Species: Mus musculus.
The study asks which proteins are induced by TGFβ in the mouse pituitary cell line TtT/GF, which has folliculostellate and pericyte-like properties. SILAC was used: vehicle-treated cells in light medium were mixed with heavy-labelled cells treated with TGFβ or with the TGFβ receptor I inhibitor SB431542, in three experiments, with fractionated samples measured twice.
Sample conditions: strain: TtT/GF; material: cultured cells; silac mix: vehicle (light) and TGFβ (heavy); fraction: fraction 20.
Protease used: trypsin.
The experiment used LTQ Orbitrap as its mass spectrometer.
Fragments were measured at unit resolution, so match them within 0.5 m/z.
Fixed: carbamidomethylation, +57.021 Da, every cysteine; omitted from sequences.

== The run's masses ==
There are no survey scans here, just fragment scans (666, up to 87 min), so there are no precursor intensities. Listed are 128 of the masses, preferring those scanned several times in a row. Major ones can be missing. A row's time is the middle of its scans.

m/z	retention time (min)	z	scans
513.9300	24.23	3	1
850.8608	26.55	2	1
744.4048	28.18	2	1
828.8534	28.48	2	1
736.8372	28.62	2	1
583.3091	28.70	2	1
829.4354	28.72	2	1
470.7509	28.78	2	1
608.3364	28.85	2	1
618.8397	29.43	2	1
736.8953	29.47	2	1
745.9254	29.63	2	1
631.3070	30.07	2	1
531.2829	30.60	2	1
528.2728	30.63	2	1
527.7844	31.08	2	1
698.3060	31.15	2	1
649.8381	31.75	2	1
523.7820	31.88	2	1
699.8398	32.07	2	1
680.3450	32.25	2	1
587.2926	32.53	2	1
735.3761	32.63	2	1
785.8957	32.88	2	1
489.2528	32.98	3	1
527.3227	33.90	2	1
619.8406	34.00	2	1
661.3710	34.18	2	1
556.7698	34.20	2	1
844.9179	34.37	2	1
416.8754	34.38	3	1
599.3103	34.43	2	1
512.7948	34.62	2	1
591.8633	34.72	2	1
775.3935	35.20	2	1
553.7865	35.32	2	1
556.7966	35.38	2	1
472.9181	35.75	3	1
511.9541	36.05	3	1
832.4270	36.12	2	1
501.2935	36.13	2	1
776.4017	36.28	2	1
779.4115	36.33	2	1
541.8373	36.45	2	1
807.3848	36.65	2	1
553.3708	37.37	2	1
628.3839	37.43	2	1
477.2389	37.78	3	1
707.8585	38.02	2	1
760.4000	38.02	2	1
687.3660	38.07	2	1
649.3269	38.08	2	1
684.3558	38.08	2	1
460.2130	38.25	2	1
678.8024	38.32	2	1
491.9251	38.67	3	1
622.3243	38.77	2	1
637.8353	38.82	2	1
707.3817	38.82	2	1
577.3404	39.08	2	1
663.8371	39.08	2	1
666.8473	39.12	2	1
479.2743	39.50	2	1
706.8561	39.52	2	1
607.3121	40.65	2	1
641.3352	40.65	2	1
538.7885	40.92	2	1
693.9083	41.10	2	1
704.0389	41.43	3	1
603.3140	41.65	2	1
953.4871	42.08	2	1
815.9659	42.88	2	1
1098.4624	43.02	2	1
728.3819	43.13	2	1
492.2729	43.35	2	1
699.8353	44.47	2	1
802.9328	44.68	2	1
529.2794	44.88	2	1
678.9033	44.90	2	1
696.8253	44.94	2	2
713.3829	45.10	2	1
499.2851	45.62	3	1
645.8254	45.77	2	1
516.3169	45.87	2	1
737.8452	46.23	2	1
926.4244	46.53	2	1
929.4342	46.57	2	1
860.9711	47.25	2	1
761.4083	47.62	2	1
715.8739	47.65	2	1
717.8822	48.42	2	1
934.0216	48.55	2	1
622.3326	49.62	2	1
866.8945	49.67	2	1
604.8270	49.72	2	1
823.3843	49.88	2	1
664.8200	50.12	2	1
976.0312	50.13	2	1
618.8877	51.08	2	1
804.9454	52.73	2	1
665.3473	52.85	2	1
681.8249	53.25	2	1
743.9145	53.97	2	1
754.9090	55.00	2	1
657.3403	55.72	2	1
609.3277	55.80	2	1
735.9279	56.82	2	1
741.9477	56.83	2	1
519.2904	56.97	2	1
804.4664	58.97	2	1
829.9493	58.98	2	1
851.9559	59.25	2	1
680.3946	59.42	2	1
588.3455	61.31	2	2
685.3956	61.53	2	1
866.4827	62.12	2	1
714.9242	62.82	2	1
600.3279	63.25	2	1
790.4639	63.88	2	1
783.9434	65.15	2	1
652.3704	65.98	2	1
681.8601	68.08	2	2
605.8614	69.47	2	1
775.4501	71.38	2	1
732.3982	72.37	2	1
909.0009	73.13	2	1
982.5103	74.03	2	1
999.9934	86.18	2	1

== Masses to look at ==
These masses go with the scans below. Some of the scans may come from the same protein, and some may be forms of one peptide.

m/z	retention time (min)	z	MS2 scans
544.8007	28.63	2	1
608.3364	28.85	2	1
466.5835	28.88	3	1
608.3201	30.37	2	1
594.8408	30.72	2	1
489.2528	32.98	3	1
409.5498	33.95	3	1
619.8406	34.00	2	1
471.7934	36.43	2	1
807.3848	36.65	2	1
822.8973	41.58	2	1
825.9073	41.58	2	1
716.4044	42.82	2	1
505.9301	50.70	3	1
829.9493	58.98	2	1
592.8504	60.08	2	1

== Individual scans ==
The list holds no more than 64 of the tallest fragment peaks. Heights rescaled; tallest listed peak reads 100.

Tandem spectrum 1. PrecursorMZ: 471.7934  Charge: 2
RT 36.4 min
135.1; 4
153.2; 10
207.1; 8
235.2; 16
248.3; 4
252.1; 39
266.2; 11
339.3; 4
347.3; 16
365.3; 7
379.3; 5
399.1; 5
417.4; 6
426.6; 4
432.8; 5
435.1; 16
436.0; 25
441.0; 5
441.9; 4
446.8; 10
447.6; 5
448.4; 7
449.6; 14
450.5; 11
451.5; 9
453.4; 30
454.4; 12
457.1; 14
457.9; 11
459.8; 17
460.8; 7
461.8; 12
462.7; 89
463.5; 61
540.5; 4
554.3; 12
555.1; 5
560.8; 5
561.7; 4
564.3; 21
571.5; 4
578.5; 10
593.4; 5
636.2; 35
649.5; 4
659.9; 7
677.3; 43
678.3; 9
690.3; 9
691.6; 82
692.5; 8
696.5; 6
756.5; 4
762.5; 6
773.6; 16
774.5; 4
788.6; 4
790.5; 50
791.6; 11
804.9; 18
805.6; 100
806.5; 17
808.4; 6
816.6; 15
Possible identities:
1) HNIQALLK(+6.02), probability 0.99
Source protein: cAMP-dependent protein kinase type I-alpha regulatory subunit (Prkar1a, Q9DBC7)
Peak assignments:
- y1 +K(+6.02), 153.2
- y2 +L, 266.2
- y3 +L, 379.3
- y5 +QA, 578.5
- y6 +I, 691.6
- y7 +N, 805.6
- b2 +HN, 252.1
- b3 +I, 365.3
- b5 +QA, 564.3
- b6 +L, 677.3
- b7 +L, 790.5
- y1-H2O, 135.1
- y2-H2O, 248.3
- b2-NH3, 235.2
- b3-H2O, 347.3
- a6, 649.5
- a7, 762.5
- p-H2O++, 462.7
- b6 13C, 678.3
- y6 13C, 692.5
- b7 13C, 791.6
- y7 13C, 806.5

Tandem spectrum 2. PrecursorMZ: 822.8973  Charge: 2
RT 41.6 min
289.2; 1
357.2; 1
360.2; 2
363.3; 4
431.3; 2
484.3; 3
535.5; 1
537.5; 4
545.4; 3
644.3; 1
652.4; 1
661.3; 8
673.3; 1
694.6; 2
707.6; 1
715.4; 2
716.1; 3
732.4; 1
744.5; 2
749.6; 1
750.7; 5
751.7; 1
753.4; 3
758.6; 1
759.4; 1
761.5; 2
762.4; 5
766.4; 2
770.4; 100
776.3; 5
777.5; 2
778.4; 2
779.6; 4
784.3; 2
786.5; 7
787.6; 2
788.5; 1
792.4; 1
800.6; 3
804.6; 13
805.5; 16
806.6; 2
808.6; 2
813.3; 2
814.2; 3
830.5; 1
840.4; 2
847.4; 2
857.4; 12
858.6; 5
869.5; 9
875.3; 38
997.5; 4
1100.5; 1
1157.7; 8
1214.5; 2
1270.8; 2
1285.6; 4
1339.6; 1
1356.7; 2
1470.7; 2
Possible identities:
1) ITCLCQVPQNAANR, probability 0.99
Source protein: Alanine--tRNA ligase, cytoplasmic (Aars1, Q8BGQ7)
Peak assignments:
- y3 +ANR, 360.2
- y4 +A, 431.3
- y5 +N, 545.4
- y7 +PQ, 770.4
- y8 +V, 869.5
- y9 +Q, 997.5
- y10 +C, 1157.7
- y11 +L, 1270.8
- y12++ +C, 716.1
- b6, 776.3
- b7 +V, 875.3
- b9 +PQ, 1100.5
- b10 +N, 1214.5
- b11 +A, 1285.6
- b12 +A, 1356.7
- b13 +N, 1470.7
- y7-NH3, 753.4
- b7-H2O, 857.4
- a7, 847.4
- b6 13C, 777.5
- b7-H2O 13C, 858.6

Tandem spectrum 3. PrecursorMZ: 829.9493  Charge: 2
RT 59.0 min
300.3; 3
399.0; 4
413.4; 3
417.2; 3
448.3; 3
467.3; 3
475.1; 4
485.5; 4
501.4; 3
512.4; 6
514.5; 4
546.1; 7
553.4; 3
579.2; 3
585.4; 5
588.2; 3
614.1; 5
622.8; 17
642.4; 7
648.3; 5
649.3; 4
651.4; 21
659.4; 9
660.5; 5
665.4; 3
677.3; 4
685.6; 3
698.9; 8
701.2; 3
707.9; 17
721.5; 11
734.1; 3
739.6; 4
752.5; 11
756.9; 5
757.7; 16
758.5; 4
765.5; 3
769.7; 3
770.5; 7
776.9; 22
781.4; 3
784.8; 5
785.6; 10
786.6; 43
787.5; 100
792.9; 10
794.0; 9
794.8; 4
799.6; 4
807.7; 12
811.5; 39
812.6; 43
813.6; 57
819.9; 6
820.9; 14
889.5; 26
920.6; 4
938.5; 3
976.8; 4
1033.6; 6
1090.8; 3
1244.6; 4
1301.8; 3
Possible identities:
1) MLLGPGGGSPAPATSLAR(+6.02), probability 0.99
Source protein: Coiled-coil domain-containing protein 137 (Ccdc137, Q8R0K4)
Peak assignments:
- y5, 553.4
- y7 +PA, 721.5
- y9 +PA, 889.5
- y10 +S, 976.8
- y11 +G, 1033.6
- y12 +G, 1090.8
- y14++ +PG, 622.8
- y15 +G, 1301.8
- y15++, 651.4
- y16++ +L, 707.9
- b5, 512.4
- b9, 770.5
- b11 +PA, 938.5
- b8-H2O, 665.4
- b9-H2O, 752.5
- b11-H2O, 920.6
- p-H2O++, 820.9

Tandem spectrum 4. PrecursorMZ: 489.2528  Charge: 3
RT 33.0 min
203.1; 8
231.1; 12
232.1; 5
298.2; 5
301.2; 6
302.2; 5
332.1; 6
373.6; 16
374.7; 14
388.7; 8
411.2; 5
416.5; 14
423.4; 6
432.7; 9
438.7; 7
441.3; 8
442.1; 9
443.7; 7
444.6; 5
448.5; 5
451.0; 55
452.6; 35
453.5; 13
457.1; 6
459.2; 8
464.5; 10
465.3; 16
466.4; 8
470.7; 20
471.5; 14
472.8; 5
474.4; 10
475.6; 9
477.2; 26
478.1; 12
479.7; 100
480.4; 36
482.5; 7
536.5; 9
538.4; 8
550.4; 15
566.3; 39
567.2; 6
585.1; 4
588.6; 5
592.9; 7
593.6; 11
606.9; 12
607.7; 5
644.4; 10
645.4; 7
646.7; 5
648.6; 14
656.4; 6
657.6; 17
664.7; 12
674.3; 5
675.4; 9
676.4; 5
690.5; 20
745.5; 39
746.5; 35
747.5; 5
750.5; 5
Possible identities:
1) HCMHPLSVHLTK(+6.02), probability 0.99
Source protein: Latent-transforming growth factor beta-binding protein 1 (Ltbp1, Q8CG19)
Peak assignments:
- y6, 690.5
- y6+++, 231.1
- y8++ +PL, 451.0
- y11++ +CMH, 664.7
- b2 +HC, 298.2
- b4 +MH, 566.3
- b6++ +PL, 388.7
- b9++ +SVH, 550.4
- b10++ +L, 606.9
- b11++ +T, 657.6
- b3-H2O, 411.2
- b4 13C, 567.2

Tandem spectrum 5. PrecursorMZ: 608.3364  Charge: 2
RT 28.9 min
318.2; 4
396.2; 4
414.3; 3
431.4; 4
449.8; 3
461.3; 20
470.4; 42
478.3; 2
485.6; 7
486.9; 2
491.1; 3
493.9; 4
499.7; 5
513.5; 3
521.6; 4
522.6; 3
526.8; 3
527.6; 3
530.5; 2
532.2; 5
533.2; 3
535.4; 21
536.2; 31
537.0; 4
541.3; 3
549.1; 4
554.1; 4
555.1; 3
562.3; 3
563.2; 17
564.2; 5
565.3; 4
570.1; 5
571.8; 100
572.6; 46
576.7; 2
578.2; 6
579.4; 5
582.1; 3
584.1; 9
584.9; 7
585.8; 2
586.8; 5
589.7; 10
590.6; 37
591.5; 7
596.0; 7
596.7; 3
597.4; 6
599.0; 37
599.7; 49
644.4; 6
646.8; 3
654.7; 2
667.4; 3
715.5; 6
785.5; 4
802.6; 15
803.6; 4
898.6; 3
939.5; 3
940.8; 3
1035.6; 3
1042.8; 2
Possible identities:
1) YIHSANVLHR(+6.02), probability 0.99
Source protein: Mitogen-activated protein kinase 1 (Mapk1, P63085) (or a close relative)
Peak assignments:
- y2 +HR(+6.02), 318.2
- y3 +L, 431.4
- y4 +V, 530.5
- y5 +N, 644.4
- y6 +A, 715.5
- y7 +S, 802.6
- y8 +H, 939.5
- y8++, 470.4
- b8, 898.6
- y8-H2O++, 461.3
- b3-H2O, 396.2
- p-H2O++, 599.7
- y7 13C, 803.6

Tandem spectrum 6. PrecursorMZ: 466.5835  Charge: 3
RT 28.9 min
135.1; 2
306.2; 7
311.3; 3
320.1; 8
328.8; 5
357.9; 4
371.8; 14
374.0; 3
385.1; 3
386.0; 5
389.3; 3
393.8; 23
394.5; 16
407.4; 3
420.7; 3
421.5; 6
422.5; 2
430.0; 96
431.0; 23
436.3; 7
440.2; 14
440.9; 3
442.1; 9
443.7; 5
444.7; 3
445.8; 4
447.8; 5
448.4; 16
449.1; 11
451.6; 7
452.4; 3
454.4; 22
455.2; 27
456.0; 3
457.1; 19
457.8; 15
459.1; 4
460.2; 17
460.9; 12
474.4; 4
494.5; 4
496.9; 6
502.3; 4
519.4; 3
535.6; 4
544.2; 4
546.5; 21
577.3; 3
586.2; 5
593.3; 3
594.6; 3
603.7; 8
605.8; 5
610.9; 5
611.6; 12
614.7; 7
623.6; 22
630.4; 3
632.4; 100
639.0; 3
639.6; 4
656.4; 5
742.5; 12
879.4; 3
Possible identities:
1) K(+6.02)GDVLHMHYTGK(+6.02), probability 0.99
Source protein: Peptidyl-prolyl cis-trans isomerase FKBP2 (Fkbp2, P45878)
Peak assignments:
- y3 +TGK(+6.02), 311.3
- y4 +Y, 474.4
- y6 +MH, 742.5
- y6++, 371.8
- y7 +H, 879.4
- y7++, 440.2
- y8++ +L, 496.9
- y9++ +V, 546.5
- y11++ +GD, 632.4
- b5, 519.4
- b6 +H, 656.4
- b6++, 328.8
- b7++ +M, 394.5
- y5-H2O, 593.3
- b6-NH3++ or b6-H2O++, 320.1
- b11++ or y11-H2O++, 623.6

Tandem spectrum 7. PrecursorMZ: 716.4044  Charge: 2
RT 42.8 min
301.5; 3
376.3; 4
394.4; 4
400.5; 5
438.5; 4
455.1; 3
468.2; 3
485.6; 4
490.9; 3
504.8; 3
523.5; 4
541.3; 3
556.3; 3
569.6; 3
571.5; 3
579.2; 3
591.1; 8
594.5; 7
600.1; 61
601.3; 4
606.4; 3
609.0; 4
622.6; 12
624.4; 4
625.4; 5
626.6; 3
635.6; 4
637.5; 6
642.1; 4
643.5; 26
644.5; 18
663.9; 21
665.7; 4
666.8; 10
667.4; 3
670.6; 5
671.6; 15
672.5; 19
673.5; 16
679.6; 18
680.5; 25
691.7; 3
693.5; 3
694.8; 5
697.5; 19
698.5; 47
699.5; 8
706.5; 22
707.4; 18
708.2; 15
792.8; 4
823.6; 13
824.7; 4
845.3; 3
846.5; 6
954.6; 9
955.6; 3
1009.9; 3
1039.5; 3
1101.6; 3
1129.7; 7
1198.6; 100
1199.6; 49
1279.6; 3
Possible identities:
1) VK(+6.02)PFMTGAAEQIK(+6.02), probability 0.99
Source protein: Translationally-controlled tumor protein (Tpt1, P63028)
Peak assignments:
- y3 +QIK(+6.02), 394.4
- y4 +E, 523.5
- y5 +A, 594.5
- y8 +TGA, 823.6
- y9 +M, 954.6
- y10 +F, 1101.6
- y11 +P, 1198.6
- y11++, 600.1
- y12++ +K(+6.02), 666.8
- b12, 1279.6
- y3-H2O, 376.3
- b6-NH3, 693.5
- y8 13C, 824.7
- y9 13C, 955.6
- y11 13C, 1199.6

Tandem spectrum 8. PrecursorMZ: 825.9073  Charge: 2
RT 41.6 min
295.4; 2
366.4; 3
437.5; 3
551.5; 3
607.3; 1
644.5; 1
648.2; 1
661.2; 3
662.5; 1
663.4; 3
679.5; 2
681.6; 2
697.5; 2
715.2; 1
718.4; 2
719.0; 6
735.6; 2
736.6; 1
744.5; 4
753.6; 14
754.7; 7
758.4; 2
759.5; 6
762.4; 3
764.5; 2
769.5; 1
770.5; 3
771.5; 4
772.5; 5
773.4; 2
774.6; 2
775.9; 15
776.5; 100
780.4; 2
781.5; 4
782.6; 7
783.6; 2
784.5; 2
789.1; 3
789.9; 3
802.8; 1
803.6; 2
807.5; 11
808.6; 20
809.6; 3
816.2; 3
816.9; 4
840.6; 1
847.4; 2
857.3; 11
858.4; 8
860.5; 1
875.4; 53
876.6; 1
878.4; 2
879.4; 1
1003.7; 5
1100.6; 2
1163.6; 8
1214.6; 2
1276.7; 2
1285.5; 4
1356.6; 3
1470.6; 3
Relative to scan 2, this peptide measures about 6.02 Da heavier. Recurring here: that scan's b9, b10, b11, b12 and b13. Moved by the same mass: scan 2's y3 to 366.4, y4 to 437.5, y5 to 551.5, y7 to 776.5, y9 to 1003.7.
Possible identities:
1) ITCLCQVPQNAANR(+6.02), probability 0.99
Source protein: Alanine--tRNA ligase, cytoplasmic (Aars1, Q8BGQ7)
Peak assignments:
- y3 +ANR(+6.02), 366.4
- y4 +A, 437.5
- y5 +N, 551.5
- y7 +PQ, 776.5
- y9 +QV, 1003.7
- y10 +C, 1163.6
- y12++ +CL, 719.0
- b9, 1100.6
- b10 +N, 1214.6
- b11 +A, 1285.5
- b12 +A, 1356.6
- b13 +N, 1470.6
- b7-H2O, 857.3
- a7, 847.4
- y8 or b7, 875.4
- p-H2O++, 816.9

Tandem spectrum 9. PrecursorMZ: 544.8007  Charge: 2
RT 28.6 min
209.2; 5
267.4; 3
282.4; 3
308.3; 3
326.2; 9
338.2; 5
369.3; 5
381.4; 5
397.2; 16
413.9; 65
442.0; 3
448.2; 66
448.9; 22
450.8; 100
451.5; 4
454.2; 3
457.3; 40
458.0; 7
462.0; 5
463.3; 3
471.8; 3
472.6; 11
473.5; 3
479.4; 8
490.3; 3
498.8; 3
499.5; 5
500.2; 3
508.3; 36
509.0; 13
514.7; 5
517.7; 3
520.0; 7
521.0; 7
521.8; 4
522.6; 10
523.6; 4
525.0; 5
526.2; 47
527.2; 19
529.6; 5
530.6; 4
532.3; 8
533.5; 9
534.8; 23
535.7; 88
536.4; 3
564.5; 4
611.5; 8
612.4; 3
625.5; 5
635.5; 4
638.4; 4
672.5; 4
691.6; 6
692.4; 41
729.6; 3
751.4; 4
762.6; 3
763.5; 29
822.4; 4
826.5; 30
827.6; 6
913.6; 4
Possible identities:
1) MGHAGAIIAGGK(+6.02), probability 0.99
Source protein: Succinate--CoA ligase [ADP/GDP-forming] subunit alpha, mitochondrial (Suclg1, Q9WUM5)
Peak assignments:
- y4, 338.2
- y5 +I, 451.5
- y7 +AI, 635.5
- y8 +G, 692.4
- y9 +A, 763.5
- y10++ +H, 450.8
- b3 +MGH, 326.2
- b4 +A, 397.2
- b5 +G, 454.2
- b7 +AI, 638.4
- b8 +I, 751.4
- b9 +A, 822.4
- p-H2O++, 535.7

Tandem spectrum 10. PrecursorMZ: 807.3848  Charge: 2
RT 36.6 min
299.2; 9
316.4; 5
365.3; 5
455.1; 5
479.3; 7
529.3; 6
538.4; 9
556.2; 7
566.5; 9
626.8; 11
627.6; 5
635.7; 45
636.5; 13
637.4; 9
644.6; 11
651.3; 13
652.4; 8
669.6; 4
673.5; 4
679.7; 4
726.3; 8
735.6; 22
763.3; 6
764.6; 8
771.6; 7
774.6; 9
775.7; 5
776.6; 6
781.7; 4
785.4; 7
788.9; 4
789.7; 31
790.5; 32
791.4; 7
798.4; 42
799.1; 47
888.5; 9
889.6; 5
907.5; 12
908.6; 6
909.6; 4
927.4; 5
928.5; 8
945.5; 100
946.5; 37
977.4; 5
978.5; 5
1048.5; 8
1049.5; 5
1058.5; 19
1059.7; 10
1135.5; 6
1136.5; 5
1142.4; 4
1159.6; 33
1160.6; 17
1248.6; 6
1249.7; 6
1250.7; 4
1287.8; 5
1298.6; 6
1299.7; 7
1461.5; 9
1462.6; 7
Possible identities:
1) YYQTIGNHASYYK(+6.02), probability 0.99
Source protein: 26S proteasome non-ATPase regulatory subunit 13 (Psmd13, Q9WVJ2)
Peak assignments:
- y2 +YK(+6.02), 316.4
- y3 +Y, 479.3
- y4 +S, 566.5
- y5 +A, 637.4
- y6 +H, 774.6
- y7 +N, 888.5
- y8 +G, 945.5
- y9 +I, 1058.5
- y10 +T, 1159.6
- y11 +Q, 1287.8
- y11++, 644.6
- b3 +YYQ, 455.1
- b4 +T, 556.2
- b8, 977.4
- b9 +A, 1048.5
- b10 +S, 1135.5
- b11 +Y, 1298.6
- y8-NH3, 928.5
- b4-H2O, 538.4
- b5-H2O, 651.3
- a2 or y2-NH3, 299.2
- b6 or y12++, 726.3
- p-H2O++, 798.4
- y6 13C, 775.7
- y7 13C, 889.6
- y8 13C, 946.5
- b9 13C, 1049.5
- y9 13C, 1059.7
- b10 13C, 1136.5
- y10 13C, 1160.6

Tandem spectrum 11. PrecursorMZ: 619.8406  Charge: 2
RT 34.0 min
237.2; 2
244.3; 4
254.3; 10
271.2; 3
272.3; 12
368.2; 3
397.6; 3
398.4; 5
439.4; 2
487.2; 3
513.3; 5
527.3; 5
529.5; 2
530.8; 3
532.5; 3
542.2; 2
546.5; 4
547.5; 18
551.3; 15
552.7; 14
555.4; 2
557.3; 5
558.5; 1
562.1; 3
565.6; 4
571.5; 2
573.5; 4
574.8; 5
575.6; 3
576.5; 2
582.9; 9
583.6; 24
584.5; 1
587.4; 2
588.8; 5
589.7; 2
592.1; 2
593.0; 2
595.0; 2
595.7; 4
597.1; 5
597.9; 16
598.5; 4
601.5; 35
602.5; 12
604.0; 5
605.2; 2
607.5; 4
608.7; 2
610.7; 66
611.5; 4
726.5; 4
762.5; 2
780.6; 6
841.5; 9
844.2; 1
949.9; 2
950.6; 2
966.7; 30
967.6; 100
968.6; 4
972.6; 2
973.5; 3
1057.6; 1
Possible identities:
1) HK(+6.02)PMLIDMNK(+6.02), probability 0.98
Source protein: Plectin (Plec, Q9QXS1)
Peak assignments:
- y3 +MNK(+6.02), 398.4
- y4 +D, 513.3
- y8, 967.6
- y9++ +K(+6.02), 551.3
- b2 +HK(+6.02), 272.3
- b6, 726.5
- b7 +D, 841.5
- b8 +M, 972.6
- b2-H2O, 254.3
- a2, 244.3
- p-H2O++, 610.7
- y8 13C, 968.6

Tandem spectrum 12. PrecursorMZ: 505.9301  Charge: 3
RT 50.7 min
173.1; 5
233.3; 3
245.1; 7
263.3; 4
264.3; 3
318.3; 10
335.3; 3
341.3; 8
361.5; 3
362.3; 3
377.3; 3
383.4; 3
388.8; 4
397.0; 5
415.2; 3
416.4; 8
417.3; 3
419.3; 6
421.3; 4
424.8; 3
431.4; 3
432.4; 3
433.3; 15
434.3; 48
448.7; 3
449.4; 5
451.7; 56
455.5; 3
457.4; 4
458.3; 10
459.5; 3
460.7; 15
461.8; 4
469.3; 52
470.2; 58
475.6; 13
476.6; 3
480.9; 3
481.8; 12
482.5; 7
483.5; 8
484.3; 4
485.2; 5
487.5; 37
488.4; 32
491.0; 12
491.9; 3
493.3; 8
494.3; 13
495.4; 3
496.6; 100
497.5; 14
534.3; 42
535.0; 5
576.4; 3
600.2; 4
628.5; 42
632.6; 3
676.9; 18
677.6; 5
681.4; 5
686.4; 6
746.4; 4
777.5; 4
Possible identities:
1) YPGMPAFAPDK(+6.02)PGR(+6.02), probability 0.99
Source protein: Serum paraoxonase/lactonase 3 (Pon3, Q62087)
Peak assignments:
- y3 +PGR(+6.02), 335.3
- y4 +K(+6.02), 469.3
- y6 +PD, 681.4
- y10++, 534.3
- y12++ +GM, 628.5
- y13++ +P, 676.9
- y13+++, 451.7

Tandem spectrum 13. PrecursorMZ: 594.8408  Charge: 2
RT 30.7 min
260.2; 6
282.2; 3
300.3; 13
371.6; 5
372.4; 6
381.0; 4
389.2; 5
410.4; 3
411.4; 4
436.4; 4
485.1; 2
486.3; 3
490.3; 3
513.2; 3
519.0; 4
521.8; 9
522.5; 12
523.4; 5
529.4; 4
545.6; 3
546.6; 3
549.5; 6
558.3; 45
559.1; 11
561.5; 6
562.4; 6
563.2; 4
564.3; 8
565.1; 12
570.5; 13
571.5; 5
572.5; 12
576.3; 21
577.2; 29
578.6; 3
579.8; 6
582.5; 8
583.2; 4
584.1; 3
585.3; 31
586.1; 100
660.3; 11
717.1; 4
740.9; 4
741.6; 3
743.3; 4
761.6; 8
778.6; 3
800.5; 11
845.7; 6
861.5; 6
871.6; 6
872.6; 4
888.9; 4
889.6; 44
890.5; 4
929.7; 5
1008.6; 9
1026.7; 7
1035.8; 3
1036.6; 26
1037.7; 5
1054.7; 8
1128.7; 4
Possible identities:
1) R(+6.02)PETVATQFK(+6.02), probability 0.99
Source protein: Unconventional myosin-Ic (Myo1c, Q9WTI7)
Peak assignments:
- y2 +FK(+6.02), 300.3
- y4 +TQ, 529.4
- y7 +TVA, 800.5
- y8 +E, 929.7
- y9 +P, 1026.7
- b2 +R(+6.02)P, 260.2
- b3 +E, 389.2
- b4 +T, 490.3
- b6 +VA, 660.3
- b7 +T, 761.6
- b8 +Q, 889.6
- b9 +F, 1036.6
- y2-H2O, 282.2
- y3-H2O, 410.4
- y5-H2O, 582.5
- b3-NH3, 372.4
- b8-H2O, 871.6
- a8, 861.5
- y9-H2O or a9, 1008.6
- p-H2O++, 586.1
- b8 13C, 890.5
- b9 13C, 1037.7

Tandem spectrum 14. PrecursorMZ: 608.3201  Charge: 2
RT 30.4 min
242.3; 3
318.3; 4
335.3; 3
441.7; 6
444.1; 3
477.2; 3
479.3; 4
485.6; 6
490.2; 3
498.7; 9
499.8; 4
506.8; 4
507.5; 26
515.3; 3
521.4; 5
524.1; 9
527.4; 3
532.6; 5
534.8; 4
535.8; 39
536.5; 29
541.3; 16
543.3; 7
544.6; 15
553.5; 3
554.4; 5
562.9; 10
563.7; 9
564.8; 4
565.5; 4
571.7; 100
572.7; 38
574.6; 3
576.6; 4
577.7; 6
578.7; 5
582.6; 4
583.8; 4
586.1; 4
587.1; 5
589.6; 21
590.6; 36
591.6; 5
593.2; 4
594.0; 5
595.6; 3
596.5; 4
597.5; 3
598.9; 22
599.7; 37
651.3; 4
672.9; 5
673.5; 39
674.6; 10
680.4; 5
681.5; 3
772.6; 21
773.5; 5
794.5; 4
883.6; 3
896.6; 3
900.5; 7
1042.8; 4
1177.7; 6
Possible identities:
1) AMLQVHGGSGPR(+6.02), probability 0.99
Source protein: Basement membrane-specific heparan sulfate proteoglycan core protein (Hspg2, Q05793)
Peak assignments:
- y3 +GPR(+6.02), 335.3
- y5 +GS, 479.3
- y7 +HG, 673.5
- y8 +V, 772.6
- y9 +Q, 900.5
- y10++ +L, 507.5
- b5, 543.3
- b6 +H, 680.4
- b8 +GG, 794.5
- y3-NH3, 318.3
- y9-NH3, 883.6
- p-H2O++, 599.7
- y7 13C, 674.6
- y8 13C, 773.5

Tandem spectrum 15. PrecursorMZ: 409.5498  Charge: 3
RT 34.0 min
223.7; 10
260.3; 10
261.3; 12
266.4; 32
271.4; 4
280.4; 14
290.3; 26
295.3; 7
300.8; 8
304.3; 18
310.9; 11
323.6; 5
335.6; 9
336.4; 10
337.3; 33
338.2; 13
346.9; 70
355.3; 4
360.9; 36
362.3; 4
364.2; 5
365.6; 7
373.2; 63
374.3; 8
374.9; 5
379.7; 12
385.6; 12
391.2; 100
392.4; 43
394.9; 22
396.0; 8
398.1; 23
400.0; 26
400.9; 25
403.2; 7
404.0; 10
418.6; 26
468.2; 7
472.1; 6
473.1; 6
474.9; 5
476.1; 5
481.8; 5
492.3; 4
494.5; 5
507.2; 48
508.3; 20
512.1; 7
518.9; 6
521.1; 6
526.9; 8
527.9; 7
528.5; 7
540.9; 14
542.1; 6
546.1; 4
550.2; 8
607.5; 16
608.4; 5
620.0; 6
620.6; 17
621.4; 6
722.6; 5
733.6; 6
Possible identities:
1) HKPMLIDMNK, probability 0.99
Source protein: Plectin (Plec, Q9QXS1)
Peak assignments:
- y2 +NK, 261.3
- y3 +M, 392.4
- y4 +D, 507.2
- y5 +I, 620.6
- y5++, 310.9
- y6 +L, 733.6
- b2 +HK, 266.4
- b4 +PM, 494.5
- b5 +L, 607.5
- b5++, 304.3
- b6++ +I, 360.9
- b7++ +D, 418.6
- b9++ +MN, 540.9
- p-H2O+++, 404.0
- y4 13C, 508.3
- b5 13C, 608.4

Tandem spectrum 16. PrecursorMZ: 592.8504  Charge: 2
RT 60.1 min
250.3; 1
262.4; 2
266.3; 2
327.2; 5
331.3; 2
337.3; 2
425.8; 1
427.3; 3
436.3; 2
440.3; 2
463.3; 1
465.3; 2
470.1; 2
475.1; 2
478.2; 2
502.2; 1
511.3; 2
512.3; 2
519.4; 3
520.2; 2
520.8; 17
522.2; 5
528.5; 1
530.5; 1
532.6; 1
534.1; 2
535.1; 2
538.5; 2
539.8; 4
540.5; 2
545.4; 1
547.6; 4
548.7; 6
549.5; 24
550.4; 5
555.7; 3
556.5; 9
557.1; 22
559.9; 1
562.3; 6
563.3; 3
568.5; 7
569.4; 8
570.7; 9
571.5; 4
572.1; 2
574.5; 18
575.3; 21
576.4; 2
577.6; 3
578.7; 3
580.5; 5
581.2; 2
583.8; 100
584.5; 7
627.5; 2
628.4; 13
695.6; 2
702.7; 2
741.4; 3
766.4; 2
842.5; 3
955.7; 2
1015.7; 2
Possible identities:
1) QTLTIYQALK(+6.02), probability 0.99
Source protein: Plectin (Plec, Q9QXS1)
Peak assignments:
- y5, 628.4
- y6 +I, 741.4
- y7 +T, 842.5
- b5, 557.1
- b4-NH3, 427.3
- p-H2O++, 583.8

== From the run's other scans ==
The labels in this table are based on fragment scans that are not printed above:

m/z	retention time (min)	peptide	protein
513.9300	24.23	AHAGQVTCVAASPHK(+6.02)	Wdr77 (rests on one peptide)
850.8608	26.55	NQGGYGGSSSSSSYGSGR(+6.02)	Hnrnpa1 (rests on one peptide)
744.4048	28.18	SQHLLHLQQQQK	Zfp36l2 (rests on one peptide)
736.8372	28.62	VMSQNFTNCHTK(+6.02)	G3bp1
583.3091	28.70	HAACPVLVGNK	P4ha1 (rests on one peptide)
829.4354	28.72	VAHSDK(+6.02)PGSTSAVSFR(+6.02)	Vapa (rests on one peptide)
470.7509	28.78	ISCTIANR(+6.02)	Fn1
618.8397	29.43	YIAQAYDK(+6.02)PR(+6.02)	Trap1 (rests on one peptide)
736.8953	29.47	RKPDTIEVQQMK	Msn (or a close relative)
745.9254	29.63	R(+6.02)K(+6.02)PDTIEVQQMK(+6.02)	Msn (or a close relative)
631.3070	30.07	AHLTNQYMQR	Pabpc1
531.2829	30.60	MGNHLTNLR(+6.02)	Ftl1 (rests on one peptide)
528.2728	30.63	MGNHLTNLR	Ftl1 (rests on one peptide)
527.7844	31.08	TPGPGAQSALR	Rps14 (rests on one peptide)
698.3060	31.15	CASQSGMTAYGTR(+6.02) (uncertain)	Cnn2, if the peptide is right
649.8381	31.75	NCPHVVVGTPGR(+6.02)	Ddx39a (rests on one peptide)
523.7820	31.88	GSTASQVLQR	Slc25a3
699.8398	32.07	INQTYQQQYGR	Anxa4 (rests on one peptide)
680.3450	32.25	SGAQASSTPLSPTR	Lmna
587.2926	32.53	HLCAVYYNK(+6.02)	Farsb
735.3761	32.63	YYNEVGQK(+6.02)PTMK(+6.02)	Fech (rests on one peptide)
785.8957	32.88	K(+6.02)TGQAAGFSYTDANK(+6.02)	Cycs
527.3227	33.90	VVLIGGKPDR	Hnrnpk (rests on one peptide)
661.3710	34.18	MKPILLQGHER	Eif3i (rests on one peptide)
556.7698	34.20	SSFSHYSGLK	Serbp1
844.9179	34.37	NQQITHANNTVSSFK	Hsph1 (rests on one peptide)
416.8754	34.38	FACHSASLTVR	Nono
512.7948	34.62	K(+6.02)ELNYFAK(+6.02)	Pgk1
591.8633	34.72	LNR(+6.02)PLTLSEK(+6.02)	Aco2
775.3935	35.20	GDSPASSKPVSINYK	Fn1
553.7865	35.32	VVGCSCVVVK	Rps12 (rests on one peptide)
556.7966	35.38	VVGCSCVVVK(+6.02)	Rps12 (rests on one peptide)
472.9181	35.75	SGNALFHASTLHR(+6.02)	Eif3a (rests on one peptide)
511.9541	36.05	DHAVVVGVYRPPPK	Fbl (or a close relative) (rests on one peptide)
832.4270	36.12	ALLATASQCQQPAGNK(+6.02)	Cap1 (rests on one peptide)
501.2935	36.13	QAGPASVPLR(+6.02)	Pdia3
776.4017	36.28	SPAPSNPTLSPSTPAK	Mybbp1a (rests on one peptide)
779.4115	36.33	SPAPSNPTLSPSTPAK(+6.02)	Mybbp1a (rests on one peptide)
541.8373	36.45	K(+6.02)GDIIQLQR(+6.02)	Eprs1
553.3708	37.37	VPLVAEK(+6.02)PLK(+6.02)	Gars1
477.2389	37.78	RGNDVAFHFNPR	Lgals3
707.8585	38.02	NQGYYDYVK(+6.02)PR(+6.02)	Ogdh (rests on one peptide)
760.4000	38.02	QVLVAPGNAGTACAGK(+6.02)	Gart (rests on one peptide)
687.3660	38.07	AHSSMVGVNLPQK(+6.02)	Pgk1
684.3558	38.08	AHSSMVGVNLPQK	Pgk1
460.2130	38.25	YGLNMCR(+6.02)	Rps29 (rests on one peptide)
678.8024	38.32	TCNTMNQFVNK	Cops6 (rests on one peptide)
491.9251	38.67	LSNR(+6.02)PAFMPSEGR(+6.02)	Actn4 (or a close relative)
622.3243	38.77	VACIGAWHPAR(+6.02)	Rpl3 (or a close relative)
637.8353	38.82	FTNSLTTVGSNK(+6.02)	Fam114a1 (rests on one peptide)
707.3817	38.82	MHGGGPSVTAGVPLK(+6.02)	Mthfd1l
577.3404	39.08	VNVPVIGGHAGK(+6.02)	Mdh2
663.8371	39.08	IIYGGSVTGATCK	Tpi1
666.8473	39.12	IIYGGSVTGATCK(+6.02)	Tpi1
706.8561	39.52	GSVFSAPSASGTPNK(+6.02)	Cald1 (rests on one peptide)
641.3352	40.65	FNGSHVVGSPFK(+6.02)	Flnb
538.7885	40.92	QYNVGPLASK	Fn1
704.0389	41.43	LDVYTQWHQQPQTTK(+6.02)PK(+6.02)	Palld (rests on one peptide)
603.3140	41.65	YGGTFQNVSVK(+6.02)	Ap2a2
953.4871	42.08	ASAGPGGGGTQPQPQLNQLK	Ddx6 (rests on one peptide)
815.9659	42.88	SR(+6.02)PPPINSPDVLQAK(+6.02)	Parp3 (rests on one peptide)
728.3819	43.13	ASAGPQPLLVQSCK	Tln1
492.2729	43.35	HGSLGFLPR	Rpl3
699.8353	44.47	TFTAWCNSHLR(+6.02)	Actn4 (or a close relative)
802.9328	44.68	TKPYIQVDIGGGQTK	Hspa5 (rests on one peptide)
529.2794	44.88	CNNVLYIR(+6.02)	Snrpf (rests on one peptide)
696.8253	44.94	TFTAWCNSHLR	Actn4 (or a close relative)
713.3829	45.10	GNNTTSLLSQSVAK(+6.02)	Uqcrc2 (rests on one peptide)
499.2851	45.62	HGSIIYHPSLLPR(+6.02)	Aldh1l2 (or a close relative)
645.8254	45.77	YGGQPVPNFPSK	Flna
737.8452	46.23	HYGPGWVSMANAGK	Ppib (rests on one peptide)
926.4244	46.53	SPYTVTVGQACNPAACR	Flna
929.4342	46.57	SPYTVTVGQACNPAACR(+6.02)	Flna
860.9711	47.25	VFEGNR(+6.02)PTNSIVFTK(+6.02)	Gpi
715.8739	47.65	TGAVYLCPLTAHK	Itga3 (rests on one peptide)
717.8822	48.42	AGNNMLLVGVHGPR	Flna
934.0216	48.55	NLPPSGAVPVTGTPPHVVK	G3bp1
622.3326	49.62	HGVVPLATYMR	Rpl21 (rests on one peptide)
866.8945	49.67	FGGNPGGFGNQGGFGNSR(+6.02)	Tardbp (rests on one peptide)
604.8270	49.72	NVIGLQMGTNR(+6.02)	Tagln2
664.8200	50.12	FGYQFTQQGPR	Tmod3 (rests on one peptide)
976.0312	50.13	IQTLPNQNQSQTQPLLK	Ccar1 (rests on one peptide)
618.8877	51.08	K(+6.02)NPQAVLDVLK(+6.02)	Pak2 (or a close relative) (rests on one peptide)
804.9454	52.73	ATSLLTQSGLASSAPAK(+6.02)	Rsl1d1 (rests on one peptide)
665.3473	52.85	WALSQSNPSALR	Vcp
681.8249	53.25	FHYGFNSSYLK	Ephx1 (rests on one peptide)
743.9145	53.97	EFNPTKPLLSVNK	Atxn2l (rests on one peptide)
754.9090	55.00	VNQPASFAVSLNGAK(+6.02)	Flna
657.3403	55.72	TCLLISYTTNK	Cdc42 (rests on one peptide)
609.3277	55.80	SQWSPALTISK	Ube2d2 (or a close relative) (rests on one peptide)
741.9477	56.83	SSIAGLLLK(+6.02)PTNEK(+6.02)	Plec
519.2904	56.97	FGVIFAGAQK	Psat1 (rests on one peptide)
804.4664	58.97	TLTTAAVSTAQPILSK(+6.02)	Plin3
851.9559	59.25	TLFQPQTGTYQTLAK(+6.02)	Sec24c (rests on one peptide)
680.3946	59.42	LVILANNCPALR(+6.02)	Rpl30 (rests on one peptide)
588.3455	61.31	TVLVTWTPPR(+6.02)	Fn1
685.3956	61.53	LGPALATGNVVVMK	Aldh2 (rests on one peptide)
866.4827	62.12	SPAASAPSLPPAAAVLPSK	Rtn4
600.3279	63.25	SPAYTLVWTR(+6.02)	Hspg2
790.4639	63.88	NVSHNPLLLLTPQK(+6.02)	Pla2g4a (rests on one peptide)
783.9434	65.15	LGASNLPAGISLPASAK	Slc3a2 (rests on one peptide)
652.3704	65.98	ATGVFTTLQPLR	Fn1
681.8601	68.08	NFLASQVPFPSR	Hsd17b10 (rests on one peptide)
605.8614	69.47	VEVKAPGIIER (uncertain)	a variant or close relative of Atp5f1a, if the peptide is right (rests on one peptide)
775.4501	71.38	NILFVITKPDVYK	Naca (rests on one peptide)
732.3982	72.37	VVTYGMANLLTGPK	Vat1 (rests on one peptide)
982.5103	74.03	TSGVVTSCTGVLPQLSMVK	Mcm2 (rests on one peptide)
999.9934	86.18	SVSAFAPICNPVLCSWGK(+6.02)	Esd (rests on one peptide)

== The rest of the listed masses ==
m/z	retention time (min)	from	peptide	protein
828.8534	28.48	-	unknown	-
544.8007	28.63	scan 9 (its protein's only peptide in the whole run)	MGHAGAIIAGGK(+6.02)	Suclg1 (rests on one peptide)
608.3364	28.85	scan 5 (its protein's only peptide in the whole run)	YIHSANVLHR(+6.02)	Mapk1 (or a close relative) (rests on one peptide)
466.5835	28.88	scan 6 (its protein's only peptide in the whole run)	K(+6.02)GDVLHMHYTGK(+6.02)	Fkbp2 (rests on one peptide)
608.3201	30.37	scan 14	AMLQVHGGSGPR(+6.02)	Hspg2
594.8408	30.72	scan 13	R(+6.02)PETVATQFK(+6.02)	Myo1c
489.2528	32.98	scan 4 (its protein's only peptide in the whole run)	HCMHPLSVHLTK(+6.02)	Ltbp1 (rests on one peptide)
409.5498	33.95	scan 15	HKPMLIDMNK	Plec
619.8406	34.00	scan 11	HK(+6.02)PMLIDMNK(+6.02)	Plec
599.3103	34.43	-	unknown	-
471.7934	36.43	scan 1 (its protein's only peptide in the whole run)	HNIQALLK(+6.02)	Prkar1a (rests on one peptide)
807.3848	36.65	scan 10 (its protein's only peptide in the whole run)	YYQTIGNHASYYK(+6.02)	Psmd13 (rests on one peptide)
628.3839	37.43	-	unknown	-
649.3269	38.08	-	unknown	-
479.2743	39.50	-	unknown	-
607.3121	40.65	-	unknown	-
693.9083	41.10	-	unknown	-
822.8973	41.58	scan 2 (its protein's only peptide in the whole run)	ITCLCQVPQNAANR	Aars1 (rests on one peptide)
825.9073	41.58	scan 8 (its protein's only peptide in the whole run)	ITCLCQVPQNAANR(+6.02)	Aars1 (rests on one peptide)
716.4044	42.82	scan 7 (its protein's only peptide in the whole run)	VK(+6.02)PFMTGAAEQIK(+6.02)	Tpt1 (rests on one peptide)
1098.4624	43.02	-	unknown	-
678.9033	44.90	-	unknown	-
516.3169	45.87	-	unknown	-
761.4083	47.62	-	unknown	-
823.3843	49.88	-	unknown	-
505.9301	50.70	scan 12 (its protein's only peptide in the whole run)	YPGMPAFAPDK(+6.02)PGR(+6.02)	Pon3 (rests on one peptide)
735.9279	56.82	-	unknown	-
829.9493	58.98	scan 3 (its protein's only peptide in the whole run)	MLLGPGGGSPAPATSLAR(+6.02)	Ccdc137 (rests on one peptide)
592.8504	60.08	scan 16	QTLTIYQALK(+6.02)	Plec
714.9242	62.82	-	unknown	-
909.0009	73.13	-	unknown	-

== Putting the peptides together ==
- Scans 11, 15 and 16: 2 peptides of Plectin (Plec, Q9QXS1). These scans cover residues 348-357 and 3846-3855 of its 4691 residues.